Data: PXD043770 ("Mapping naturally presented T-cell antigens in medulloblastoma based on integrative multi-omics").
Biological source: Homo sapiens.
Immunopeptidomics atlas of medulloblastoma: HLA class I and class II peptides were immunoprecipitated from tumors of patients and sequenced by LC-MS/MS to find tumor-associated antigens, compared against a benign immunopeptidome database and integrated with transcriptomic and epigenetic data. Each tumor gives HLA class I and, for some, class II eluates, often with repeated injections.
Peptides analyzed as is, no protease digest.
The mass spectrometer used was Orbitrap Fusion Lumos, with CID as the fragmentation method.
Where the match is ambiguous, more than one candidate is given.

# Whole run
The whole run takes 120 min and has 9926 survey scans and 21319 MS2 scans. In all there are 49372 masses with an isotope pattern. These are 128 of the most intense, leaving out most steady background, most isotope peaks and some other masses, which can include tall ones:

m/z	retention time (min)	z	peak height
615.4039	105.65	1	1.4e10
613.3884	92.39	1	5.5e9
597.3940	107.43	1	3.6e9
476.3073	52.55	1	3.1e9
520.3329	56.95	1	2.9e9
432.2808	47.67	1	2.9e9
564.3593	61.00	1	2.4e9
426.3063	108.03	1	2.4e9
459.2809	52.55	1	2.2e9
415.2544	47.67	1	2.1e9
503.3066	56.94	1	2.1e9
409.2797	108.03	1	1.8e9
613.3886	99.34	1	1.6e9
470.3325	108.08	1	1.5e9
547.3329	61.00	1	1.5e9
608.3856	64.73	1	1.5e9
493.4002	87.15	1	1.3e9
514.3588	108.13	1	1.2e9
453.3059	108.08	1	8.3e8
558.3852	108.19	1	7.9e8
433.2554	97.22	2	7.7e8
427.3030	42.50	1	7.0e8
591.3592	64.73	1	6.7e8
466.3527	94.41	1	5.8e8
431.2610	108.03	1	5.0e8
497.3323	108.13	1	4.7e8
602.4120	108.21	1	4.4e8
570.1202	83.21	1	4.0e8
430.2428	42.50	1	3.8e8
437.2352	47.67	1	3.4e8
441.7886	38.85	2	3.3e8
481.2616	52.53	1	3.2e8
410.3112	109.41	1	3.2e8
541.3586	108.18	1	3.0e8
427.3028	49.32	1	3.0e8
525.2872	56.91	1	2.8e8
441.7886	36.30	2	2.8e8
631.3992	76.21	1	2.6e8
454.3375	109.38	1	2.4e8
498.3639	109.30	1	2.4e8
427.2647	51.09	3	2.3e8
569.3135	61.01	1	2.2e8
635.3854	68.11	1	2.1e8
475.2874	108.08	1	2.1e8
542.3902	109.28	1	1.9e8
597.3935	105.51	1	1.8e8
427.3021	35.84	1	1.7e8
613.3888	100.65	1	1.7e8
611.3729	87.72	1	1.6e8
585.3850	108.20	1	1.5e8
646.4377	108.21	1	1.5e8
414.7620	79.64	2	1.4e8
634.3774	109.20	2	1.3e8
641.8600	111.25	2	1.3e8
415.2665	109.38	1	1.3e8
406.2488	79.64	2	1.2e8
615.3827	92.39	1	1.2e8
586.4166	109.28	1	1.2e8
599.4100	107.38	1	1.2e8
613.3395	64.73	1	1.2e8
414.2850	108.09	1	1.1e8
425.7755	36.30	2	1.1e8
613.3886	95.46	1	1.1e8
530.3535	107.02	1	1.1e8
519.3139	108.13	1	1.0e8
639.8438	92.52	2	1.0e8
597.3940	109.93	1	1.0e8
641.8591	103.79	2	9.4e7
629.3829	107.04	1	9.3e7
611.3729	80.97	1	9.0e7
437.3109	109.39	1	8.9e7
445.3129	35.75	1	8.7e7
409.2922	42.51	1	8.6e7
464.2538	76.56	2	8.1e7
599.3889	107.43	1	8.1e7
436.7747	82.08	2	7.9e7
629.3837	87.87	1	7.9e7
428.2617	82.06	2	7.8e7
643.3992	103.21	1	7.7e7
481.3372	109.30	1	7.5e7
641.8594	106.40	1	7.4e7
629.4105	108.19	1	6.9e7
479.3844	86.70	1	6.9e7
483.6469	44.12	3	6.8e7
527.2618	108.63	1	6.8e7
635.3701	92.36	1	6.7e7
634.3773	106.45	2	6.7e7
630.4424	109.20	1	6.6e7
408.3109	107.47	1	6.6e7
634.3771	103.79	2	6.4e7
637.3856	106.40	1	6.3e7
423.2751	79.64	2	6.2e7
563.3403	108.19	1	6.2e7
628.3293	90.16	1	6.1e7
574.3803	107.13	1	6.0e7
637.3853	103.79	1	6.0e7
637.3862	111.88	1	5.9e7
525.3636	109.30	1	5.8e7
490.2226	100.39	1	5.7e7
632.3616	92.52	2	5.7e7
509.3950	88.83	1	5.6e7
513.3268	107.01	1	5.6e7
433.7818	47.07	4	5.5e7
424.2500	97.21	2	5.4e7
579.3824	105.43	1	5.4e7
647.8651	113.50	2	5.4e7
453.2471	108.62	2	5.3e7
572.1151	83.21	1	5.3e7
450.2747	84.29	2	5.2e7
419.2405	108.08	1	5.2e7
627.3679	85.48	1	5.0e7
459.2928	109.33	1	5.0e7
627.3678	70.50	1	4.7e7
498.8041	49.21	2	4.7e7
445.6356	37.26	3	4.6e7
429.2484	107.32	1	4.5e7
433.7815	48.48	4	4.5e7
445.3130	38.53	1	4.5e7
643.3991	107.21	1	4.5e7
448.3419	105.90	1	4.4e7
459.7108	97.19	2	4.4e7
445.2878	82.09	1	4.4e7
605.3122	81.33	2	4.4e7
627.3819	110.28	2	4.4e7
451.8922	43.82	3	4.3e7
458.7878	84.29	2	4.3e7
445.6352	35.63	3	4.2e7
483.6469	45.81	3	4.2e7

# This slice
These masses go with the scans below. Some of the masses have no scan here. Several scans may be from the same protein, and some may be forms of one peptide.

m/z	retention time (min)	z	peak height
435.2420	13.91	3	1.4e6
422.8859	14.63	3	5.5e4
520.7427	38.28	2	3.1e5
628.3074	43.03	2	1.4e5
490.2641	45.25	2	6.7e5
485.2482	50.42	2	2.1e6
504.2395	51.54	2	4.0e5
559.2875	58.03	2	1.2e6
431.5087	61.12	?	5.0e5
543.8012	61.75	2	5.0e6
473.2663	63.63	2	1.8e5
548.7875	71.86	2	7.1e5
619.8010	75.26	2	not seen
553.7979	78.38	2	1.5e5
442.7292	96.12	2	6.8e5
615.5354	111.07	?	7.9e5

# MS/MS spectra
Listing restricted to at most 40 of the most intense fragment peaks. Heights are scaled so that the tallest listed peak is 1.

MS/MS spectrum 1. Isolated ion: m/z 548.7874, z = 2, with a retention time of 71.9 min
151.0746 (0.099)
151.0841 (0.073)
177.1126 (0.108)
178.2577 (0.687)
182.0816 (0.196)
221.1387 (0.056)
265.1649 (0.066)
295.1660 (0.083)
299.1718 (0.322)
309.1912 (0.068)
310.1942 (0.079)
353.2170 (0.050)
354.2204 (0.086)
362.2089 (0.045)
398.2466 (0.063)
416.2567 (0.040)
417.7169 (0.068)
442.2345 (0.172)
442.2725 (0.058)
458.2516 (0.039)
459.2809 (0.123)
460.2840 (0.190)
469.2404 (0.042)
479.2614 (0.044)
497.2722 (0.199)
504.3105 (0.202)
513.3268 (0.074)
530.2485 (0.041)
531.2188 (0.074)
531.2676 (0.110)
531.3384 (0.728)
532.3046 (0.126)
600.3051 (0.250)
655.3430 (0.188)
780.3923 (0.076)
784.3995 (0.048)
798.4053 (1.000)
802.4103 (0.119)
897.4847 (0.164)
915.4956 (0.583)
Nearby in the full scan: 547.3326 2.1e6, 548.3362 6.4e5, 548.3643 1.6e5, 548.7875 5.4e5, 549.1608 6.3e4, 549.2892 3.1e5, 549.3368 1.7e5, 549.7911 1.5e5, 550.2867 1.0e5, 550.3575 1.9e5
Peptide call: ALNPTGTFLY, 99%
From: Kinesin-like protein KIF21A (KIF21A, Q7Z4S6)
Peak assignments: y7 = 798.4053, b9 = 915.4956, b3 = 299.1718, y5 = 600.3051, b5 = 497.2722, y1 = 182.0816, b7 = 655.3430, y3 = 442.2345, b9-H2O = 897.4847, b8 = 802.4103, y2 = 295.1660, y7-H2O = 780.3923, b8-H2O = 784.3995, int. TFL = 362.2089, b5-H2O = 479.2614

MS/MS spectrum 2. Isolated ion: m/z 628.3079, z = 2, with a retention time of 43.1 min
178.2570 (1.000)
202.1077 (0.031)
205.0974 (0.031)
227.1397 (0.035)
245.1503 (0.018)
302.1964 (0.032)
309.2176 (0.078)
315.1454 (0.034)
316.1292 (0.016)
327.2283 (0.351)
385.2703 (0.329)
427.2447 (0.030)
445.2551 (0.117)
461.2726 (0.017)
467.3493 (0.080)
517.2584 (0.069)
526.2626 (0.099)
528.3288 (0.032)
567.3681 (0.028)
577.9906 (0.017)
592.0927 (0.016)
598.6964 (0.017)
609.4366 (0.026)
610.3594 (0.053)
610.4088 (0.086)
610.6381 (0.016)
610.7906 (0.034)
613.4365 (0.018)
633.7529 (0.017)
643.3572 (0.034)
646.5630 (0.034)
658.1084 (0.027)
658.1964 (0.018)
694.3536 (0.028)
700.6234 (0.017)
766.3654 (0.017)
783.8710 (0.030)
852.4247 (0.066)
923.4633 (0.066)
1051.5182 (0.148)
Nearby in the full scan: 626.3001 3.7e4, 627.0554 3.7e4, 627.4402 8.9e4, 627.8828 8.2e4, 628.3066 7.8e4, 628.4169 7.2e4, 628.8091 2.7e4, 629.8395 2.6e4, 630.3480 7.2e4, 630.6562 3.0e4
Peptide call: VTLHDQGTAQW, 90%
From: Ubiquitin-like modifier-activating enzyme 1 (UBA1, P22314)
Peak assignments: b10 = 1051.5182, b10 2+ = 526.2626, b10-H2O 2+ = 517.2584, b8 = 852.4247, b9 = 923.4633, y2-H2O = 315.1454, y1 = 205.0974, b6 = 694.3536, y2-NH3 = 316.1292

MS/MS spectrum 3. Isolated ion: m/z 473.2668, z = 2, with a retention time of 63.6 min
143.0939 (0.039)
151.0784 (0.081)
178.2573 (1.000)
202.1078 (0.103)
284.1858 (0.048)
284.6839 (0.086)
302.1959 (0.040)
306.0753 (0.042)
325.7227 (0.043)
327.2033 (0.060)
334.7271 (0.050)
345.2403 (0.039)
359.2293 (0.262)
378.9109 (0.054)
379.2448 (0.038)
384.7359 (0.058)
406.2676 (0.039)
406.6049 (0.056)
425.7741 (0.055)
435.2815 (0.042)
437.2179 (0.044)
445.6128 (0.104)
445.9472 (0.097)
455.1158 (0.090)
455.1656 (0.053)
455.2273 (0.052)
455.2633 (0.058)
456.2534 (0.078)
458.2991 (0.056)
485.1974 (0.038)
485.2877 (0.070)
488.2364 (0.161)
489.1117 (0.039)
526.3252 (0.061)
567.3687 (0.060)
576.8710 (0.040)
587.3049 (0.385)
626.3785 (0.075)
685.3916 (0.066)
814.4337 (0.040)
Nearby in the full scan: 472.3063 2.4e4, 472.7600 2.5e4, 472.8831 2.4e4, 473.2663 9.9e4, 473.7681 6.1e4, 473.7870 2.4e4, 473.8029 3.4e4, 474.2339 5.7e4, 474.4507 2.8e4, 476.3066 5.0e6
Peptide call: SSDVVVQVL, 80%
From: Nucleolar GTP-binding protein 2 (GNL2, Q13823), if the peptide is right
Peak assignments: b6 = 587.3049, y3 = 359.2293, b5 = 488.2364, int. VVQ = 327.2033, y4 = 458.2991, b8 = 814.4337

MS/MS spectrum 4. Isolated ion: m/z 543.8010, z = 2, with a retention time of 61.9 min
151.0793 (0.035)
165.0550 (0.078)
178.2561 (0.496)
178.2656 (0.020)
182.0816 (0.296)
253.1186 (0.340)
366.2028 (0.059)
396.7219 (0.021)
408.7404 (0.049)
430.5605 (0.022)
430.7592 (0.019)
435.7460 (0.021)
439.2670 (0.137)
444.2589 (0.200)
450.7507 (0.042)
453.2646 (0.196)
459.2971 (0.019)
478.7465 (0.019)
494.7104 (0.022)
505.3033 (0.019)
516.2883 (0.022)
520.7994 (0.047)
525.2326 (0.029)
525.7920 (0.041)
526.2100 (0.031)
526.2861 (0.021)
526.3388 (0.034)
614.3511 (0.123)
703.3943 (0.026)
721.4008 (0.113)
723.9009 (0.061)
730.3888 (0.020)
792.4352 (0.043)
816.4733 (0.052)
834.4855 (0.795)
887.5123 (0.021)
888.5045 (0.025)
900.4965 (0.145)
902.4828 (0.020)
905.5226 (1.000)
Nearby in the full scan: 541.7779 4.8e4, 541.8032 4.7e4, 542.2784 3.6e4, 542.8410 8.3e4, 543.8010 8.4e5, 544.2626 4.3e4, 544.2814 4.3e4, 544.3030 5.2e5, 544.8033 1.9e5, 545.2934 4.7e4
Peptide call: SVGIHNLLAY, 99%
From: Antiviral innate immune response effector IFIT1 (IFIT1, P09914)
Peak assignments: b9 = 905.5226, b8 = 834.4855, y2 = 253.1186, y1 = 182.0816, b9-H2O 2+ = 444.2589, b9 2+ = 453.2646, y8 = 900.4965, b7 = 721.4008, y3 = 366.2028, b8-H2O = 816.4733, b8-H2O 2+ = 408.7404, y8 2+ = 450.7507, b7-H2O = 703.3943, b9-H2O = 887.5123, y6 = 730.3888

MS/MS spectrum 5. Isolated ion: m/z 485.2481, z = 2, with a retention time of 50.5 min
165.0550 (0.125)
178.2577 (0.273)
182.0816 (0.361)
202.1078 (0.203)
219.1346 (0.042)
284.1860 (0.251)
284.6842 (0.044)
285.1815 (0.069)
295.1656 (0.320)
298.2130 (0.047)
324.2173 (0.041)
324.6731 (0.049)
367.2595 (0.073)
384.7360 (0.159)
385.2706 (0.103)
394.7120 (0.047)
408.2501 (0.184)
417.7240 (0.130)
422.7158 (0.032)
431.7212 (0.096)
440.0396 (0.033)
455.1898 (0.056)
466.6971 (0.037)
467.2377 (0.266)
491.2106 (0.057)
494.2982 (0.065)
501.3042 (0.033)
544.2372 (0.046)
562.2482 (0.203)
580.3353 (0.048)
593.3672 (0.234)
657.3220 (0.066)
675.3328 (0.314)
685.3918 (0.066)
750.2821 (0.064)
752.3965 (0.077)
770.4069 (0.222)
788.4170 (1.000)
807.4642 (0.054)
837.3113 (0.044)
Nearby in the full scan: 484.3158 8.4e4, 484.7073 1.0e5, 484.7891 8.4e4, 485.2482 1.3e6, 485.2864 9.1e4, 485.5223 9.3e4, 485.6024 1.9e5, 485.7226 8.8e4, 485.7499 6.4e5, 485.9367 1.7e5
Peptide call: ASGSSTALLY, 99%
From: E3 ubiquitin-protein ligase TRIM33 (TRIM33, Q9UPN9)
Peak assignments: b9 = 788.4170, y1 = 182.0816, y2 = 295.1656, b8 = 675.3328, b9-H2O = 770.4069, b7 = 562.2482, y3 = 408.2501, b8-H2O = 657.3220, b6 = 491.2106, y5 = 580.3353, int. ALL = 298.2130, b7-H2O = 544.2372

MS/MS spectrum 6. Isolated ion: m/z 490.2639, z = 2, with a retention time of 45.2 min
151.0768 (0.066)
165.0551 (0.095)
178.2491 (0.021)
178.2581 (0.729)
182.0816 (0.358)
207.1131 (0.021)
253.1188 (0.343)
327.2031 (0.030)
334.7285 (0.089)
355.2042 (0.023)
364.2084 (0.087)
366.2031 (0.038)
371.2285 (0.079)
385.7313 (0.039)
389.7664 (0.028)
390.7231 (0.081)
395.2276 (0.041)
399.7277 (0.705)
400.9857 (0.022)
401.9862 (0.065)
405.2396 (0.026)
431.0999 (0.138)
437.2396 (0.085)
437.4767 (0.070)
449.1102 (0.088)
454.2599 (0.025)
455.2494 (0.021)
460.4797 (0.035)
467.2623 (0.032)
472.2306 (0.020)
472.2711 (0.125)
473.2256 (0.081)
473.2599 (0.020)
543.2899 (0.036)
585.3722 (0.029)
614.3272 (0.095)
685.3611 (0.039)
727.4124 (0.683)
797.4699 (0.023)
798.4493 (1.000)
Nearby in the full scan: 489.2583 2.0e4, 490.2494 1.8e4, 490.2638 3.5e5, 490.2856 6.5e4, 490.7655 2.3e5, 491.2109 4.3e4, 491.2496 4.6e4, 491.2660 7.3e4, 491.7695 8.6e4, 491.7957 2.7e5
Peptide call: RTGDIALAY, 99%
From: Microtubule-associated protein 10 (MAP10, Q9P2G4)
Peak assignments: b8 = 798.4493, b8 2+ = 399.7277, b7 = 727.4124, y1 = 182.0816, y2 = 253.1188, b6 = 614.3272, b7 2+ = 364.2084, y4 = 437.2396, b8-H2O 2+ = 390.7231, y3 = 366.2031, b5 = 543.2899, b7-H2O 2+ = 355.2042

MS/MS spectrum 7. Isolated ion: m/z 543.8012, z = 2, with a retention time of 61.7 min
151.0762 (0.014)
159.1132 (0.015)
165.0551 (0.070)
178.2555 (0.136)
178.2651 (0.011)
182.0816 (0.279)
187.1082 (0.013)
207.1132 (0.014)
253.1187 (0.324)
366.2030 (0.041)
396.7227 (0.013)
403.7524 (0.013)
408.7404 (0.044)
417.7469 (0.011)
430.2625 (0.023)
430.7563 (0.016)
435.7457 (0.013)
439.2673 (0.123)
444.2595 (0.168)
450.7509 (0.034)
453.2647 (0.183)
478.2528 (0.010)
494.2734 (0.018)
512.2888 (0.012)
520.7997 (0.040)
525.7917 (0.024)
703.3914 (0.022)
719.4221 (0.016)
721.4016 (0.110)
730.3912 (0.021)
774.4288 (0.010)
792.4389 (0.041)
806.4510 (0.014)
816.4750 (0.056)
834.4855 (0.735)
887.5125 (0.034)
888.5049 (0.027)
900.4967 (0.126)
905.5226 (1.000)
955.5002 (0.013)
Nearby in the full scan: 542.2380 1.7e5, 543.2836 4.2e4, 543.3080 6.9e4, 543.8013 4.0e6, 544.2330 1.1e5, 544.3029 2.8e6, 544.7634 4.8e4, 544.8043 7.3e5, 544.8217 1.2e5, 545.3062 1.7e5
Same precursor as scan 4 and at about the same time. The peaks in common include scan 4's b9, b9 2+, y1, y2, y3, y6, y8 and y8 2+.
Peptide call: SVGIHNLLAY, 99%
From: Antiviral innate immune response effector IFIT1 (IFIT1, P09914)
Peak assignments: b9 = 905.5226, b8 = 834.4855, y2 = 253.1187, y1 = 182.0816, b9 2+ = 453.2647, b9-H2O 2+ = 444.2595, y8 = 900.4967, b7 = 721.4016, b8-H2O = 816.4750, b8-H2O 2+ = 408.7404, y3 = 366.2030, b9-H2O = 887.5125, y8 2+ = 450.7509, b7-H2O = 703.3914, y6 = 730.3912, b5 = 494.2734, a2 = 159.1132, b2 = 187.1082, b8 2+ = 417.7469

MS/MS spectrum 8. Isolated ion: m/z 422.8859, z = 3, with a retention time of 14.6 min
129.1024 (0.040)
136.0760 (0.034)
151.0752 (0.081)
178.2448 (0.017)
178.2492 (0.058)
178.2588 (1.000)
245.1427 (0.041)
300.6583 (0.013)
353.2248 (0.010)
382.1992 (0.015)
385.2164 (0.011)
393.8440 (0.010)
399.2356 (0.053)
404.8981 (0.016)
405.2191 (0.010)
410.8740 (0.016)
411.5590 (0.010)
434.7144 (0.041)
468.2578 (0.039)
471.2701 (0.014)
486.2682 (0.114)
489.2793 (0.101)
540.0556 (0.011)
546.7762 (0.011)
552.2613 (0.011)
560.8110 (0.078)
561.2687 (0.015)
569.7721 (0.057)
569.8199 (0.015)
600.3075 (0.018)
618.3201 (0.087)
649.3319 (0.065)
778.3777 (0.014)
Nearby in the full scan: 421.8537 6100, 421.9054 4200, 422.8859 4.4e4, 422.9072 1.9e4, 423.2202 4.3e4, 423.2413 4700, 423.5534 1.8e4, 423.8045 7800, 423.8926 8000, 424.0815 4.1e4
Peptide call: RIESYEGREK, 90%
From: STARD3 N-terminal-like protein (STARD3NL, O95772)
Peak assignments: b4 = 486.2682, y4 = 489.2793, y5 = 618.3201, b5 = 649.3319, b3 = 399.2356, y7 2+ = 434.7144, y4 2+ = 245.1427, y1-H2O = 129.1024, b4-H2O = 468.2578, Imm-Y = 136.0760, y5-H2O = 600.3075, y4-H2O = 471.2701, b6 = 778.3777, y5-H2O 2+ = 300.6583, b9-NH3 2+ = 552.2613, y9-H2O 2+ = 546.7762

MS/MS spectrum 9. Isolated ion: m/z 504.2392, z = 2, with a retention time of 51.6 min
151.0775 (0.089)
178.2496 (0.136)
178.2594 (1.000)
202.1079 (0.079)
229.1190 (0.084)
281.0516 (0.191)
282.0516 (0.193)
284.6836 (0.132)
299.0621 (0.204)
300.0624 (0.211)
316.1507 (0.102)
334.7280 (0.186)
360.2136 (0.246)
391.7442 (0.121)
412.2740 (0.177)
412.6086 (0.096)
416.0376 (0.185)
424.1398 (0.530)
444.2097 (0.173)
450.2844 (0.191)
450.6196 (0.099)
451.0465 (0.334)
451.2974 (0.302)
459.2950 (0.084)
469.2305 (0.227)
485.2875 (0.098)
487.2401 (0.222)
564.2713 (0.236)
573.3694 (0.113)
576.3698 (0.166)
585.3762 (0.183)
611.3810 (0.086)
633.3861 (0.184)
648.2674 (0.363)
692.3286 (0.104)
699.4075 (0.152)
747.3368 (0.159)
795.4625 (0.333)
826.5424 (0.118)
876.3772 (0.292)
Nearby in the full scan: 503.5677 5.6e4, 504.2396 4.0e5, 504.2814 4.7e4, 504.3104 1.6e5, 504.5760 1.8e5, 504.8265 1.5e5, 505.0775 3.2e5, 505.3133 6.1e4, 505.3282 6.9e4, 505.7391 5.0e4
Peptide call: SEVQGM[Oxidation]VEL, 99%
From: Ubiquitin-like modifier-activating enzyme 1 (UBA1, P22314)
Peak assignments: b6 = 648.2674, b8 = 876.3772, y3 = 360.2136, y5 = 564.2713, b4 = 444.2097, b7 = 747.3368, y6 = 692.3286, b3 = 316.1507

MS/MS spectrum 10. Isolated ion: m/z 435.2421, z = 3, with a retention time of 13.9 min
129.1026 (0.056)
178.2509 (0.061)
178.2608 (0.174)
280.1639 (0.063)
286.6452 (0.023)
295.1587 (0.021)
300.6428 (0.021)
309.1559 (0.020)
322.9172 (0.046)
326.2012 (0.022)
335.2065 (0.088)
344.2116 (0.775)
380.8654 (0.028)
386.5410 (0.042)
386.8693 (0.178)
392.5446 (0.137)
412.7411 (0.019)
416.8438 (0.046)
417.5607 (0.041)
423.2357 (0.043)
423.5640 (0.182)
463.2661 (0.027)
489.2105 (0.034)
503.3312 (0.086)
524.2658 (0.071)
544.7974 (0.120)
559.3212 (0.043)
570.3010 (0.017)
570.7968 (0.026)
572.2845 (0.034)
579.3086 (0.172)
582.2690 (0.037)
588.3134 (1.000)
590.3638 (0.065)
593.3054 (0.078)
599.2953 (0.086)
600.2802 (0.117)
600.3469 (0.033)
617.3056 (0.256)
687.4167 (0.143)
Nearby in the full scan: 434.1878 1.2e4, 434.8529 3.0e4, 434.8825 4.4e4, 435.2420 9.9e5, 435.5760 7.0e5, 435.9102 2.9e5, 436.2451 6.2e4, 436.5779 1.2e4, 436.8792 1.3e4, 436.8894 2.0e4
Peptide call: KSYTHPSSLRK, 99%
From: Zinc finger protein ZIC 1 (ZIC1, Q15915) (or a close relative)
Peak assignments: y10 2+ = 588.3134, y6 2+ = 344.2116, b5 = 617.3056, b10 2+ = 579.3086, y6 = 687.4167, y10 3+ = 392.5446, y9 2+ = 544.7974, b5-NH3 = 600.2802, y6-H2O 2+ = 335.2065, b5-H2O = 599.2953, y4 = 503.3312, y5 = 590.3638, y1-H2O = 129.1026, int. SYTH = 489.2105, y8 2+ = 463.2661, b10-NH3 2+ = 570.7968, b5-NH3 2+ = 300.6428, b5 2+ = 309.1559, y7 2+ = 412.7411, b10-H2O 2+ = 570.3010

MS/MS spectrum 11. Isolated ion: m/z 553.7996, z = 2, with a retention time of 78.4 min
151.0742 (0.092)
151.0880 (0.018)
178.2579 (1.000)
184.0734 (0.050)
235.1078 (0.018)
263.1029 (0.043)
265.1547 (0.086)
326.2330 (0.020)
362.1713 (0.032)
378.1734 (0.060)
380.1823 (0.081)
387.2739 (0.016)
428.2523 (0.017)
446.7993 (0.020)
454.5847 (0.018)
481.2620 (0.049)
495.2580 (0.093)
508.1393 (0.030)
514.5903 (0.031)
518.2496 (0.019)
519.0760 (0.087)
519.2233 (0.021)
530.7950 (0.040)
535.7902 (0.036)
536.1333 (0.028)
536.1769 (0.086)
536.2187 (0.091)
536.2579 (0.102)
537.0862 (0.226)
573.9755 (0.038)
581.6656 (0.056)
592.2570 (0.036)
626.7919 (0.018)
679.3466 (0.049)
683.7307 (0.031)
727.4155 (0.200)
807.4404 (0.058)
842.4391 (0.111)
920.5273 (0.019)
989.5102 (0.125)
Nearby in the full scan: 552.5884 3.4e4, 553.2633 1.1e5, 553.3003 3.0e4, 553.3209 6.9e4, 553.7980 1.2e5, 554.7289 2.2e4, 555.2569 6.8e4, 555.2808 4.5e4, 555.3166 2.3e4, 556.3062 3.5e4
Peptide call: GEIKWIDFV, 99%
From: Lupus La protein (SSB, P05455)
Peak assignments: b6 = 727.4155, b8 = 989.5102, b7 = 842.4391, b8 2+ = 495.2580, y2 = 265.1547, y3 = 380.1823, y6 = 807.4404, y5 = 679.3466, y3-H2O = 362.1713, y7 = 920.5273, b4 = 428.2523

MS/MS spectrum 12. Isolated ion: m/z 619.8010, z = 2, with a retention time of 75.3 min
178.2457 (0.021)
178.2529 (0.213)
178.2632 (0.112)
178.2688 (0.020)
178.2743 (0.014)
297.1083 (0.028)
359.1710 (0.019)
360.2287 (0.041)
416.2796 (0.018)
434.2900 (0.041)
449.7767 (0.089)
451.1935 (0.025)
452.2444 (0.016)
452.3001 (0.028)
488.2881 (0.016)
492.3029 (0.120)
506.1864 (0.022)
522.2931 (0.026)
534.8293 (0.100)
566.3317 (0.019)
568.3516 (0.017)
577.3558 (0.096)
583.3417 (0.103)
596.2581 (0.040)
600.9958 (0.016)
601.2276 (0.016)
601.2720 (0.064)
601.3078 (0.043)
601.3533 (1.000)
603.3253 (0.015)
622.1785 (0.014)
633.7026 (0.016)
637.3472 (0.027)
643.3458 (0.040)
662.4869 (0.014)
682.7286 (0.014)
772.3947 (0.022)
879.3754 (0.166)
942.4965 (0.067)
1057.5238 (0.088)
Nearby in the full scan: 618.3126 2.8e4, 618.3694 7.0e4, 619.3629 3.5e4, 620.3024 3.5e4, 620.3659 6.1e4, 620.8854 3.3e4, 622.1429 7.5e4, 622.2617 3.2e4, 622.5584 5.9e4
Peptide call: VIFPGEEGLDY, 99%
From: E3 ubiquitin-protein ligase Itchy homolog (ITCH, Q96J02)
Peak assignments: y8 = 879.3754, b10 = 1057.5238, b9 = 942.4965, b3 = 360.2287, y5 = 596.2581, b6 = 643.3458, y2 = 297.1083, b7 = 772.3947

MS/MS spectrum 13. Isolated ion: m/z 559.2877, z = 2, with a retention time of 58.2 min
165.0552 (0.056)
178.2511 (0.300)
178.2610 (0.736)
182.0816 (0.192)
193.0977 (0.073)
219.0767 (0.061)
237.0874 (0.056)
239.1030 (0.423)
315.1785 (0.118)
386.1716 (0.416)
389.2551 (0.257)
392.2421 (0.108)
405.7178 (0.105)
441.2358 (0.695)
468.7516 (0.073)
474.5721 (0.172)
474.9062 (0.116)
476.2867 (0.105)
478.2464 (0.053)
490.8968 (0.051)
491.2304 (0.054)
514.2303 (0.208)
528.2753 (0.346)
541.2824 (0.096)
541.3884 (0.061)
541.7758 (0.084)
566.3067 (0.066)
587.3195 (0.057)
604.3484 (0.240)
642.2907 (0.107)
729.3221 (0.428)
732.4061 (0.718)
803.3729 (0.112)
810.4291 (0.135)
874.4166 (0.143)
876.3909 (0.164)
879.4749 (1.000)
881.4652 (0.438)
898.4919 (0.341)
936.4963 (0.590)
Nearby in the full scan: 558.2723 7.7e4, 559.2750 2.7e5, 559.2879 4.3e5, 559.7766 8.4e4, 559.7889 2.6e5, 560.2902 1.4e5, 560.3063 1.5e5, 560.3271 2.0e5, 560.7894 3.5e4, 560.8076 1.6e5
Peptide call: KLFSQGAFGY, 99%
From: STARD3 N-terminal-like protein (STARD3NL, O95772)
Peak assignments: b8 = 879.4749, b7 = 732.4061, b9 = 936.4963, y7 = 729.3221, y2 = 239.1030, y3 = 386.1716, b3 = 389.2551, b5 = 604.3484, y5 = 514.2303, y1 = 182.0816, y8 = 876.3909, y6 = 642.2907, b4 = 476.2867, b9 2+ = 468.7516, b5-NH3 = 587.3195

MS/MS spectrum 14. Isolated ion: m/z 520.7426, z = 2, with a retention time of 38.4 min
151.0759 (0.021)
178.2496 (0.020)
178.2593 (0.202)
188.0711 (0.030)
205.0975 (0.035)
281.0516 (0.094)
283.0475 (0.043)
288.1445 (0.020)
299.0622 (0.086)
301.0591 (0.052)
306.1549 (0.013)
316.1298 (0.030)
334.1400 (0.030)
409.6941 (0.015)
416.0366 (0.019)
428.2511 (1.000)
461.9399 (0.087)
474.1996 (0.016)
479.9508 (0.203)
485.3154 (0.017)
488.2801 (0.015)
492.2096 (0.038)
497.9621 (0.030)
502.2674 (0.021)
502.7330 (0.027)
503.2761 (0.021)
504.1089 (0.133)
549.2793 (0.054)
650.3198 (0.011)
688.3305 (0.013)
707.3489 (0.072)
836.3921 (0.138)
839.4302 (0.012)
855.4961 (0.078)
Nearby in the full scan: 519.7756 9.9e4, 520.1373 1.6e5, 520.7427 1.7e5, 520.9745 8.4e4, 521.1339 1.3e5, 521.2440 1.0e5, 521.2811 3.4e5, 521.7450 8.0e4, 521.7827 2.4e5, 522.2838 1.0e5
Peptide call: HTNPVGTEW, 99%
From: S-adenosyl-L-methionine-dependent tRNA 4-demethylwyosine synthase TYW1 (TYW1, Q9NV66)
Peak assignments: b8 = 836.3921, b7 = 707.3489, b5 = 549.2793, y4 = 492.2096, y1 = 205.0975, y2-H2O = 316.1298, y2 = 334.1400, y4-H2O = 474.1996, b8-H2O 2+ = 409.6941, y6 = 688.3305

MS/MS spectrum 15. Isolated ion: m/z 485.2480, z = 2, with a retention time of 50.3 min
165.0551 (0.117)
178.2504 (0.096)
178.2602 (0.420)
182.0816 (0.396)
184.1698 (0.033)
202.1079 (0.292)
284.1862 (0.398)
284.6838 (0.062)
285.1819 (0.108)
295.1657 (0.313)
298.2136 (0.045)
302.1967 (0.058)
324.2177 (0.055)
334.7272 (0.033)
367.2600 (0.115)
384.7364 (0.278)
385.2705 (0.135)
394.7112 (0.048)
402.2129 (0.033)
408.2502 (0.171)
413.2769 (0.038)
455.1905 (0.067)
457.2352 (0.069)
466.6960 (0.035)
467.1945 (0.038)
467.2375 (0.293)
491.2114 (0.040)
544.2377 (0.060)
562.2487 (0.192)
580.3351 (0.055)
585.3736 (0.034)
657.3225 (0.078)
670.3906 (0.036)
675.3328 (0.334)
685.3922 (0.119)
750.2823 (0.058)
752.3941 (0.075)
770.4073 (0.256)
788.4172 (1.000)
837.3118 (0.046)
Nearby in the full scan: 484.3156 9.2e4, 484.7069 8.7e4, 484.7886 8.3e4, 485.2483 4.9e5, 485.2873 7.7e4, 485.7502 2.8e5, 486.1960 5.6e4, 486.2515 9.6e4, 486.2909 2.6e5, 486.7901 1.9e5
The same precursor as scan 5 and at about the same time. Recurring here: that scan's b6, b7, b8, b9, y1, y2, y3 and y5.
Peptide call: ASGSSTALLY, 99%
From: E3 ubiquitin-protein ligase TRIM33 (TRIM33, Q9UPN9)
Peak assignments: b9 = 788.4172, y1 = 182.0816, b8 = 675.3328, y2 = 295.1657, b9-H2O = 770.4073, b7 = 562.2487, y3 = 408.2502, b8-H2O = 657.3225, b7-H2O = 544.2377, y5 = 580.3351, int. ALL = 298.2136, b6 = 491.2114

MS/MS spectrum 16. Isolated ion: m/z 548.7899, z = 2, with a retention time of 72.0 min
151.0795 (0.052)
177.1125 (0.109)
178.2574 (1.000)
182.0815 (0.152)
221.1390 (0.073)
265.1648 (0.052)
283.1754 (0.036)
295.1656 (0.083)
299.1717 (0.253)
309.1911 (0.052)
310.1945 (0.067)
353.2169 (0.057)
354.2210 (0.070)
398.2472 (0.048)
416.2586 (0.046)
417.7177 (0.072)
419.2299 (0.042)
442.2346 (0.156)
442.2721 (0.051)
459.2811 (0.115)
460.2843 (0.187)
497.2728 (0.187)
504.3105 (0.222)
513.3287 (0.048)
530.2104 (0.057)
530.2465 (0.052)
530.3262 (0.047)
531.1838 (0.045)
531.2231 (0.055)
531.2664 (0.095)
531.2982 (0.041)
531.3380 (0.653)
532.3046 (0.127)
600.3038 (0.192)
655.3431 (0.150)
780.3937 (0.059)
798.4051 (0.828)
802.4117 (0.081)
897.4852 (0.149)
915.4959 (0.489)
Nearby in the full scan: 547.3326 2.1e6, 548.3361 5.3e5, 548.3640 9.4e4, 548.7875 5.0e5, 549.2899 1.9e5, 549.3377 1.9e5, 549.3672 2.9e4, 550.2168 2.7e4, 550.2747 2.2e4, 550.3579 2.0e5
Same precursor as scan 1 and at about the same time. The peaks in common include scan 1's b7, b8, b9, y1, y2, y3, y5 and y7.
Peptide call: ALNPTGTFLY, 99%
From: Kinesin-like protein KIF21A (KIF21A, Q7Z4S6)
Peak assignments: y7 = 798.4051, b9 = 915.4959, b3 = 299.1717, y5 = 600.3038, b5 = 497.2728, y3 = 442.2346, y1 = 182.0815, b7 = 655.3431, b9-H2O = 897.4852, y2 = 295.1656, b8 = 802.4117, y7-H2O = 780.3937, int. GTFL = 419.2299

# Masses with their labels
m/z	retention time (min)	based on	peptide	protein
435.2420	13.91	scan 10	KSYTHPSSLRK	ZIC1 (or a close relative)
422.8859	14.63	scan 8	RIESYEGREK	STARD3NL
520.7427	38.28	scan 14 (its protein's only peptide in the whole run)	HTNPVGTEW	TYW1 (rests on one peptide)
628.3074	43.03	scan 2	VTLHDQGTAQW	UBA1
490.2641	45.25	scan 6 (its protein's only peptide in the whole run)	RTGDIALAY	MAP10 (rests on one peptide)
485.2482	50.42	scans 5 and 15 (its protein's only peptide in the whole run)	ASGSSTALLY	TRIM33 (rests on one peptide)
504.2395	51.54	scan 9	SEVQGM[Oxidation]VEL	UBA1
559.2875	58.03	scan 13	KLFSQGAFGY	STARD3NL
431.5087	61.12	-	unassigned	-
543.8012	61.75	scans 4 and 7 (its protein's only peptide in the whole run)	SVGIHNLLAY	IFIT1 (rests on one peptide)
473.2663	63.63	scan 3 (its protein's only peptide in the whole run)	SSDVVVQVL (uncertain)	GNL2, if the peptide is right (rests on one peptide)
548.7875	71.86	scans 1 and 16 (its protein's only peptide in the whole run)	ALNPTGTFLY	KIF21A (rests on one peptide)
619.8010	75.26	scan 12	VIFPGEEGLDY	ITCH
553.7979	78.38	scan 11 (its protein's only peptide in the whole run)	GEIKWIDFV	SSB (rests on one peptide)
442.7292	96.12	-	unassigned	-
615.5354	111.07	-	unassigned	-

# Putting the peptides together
- Scans 2 and 9: 2 peptides of Ubiquitin-like modifier-activating enzyme 1 (UBA1, P22314). These scans cover residues 99-109 and 251-259 of its 1058 residues.
- Scans 8 and 13: 2 peptides of STARD3 N-terminal-like protein (STARD3NL, O95772). These scans cover residues 36-45 and 145-154 of its 234 residues.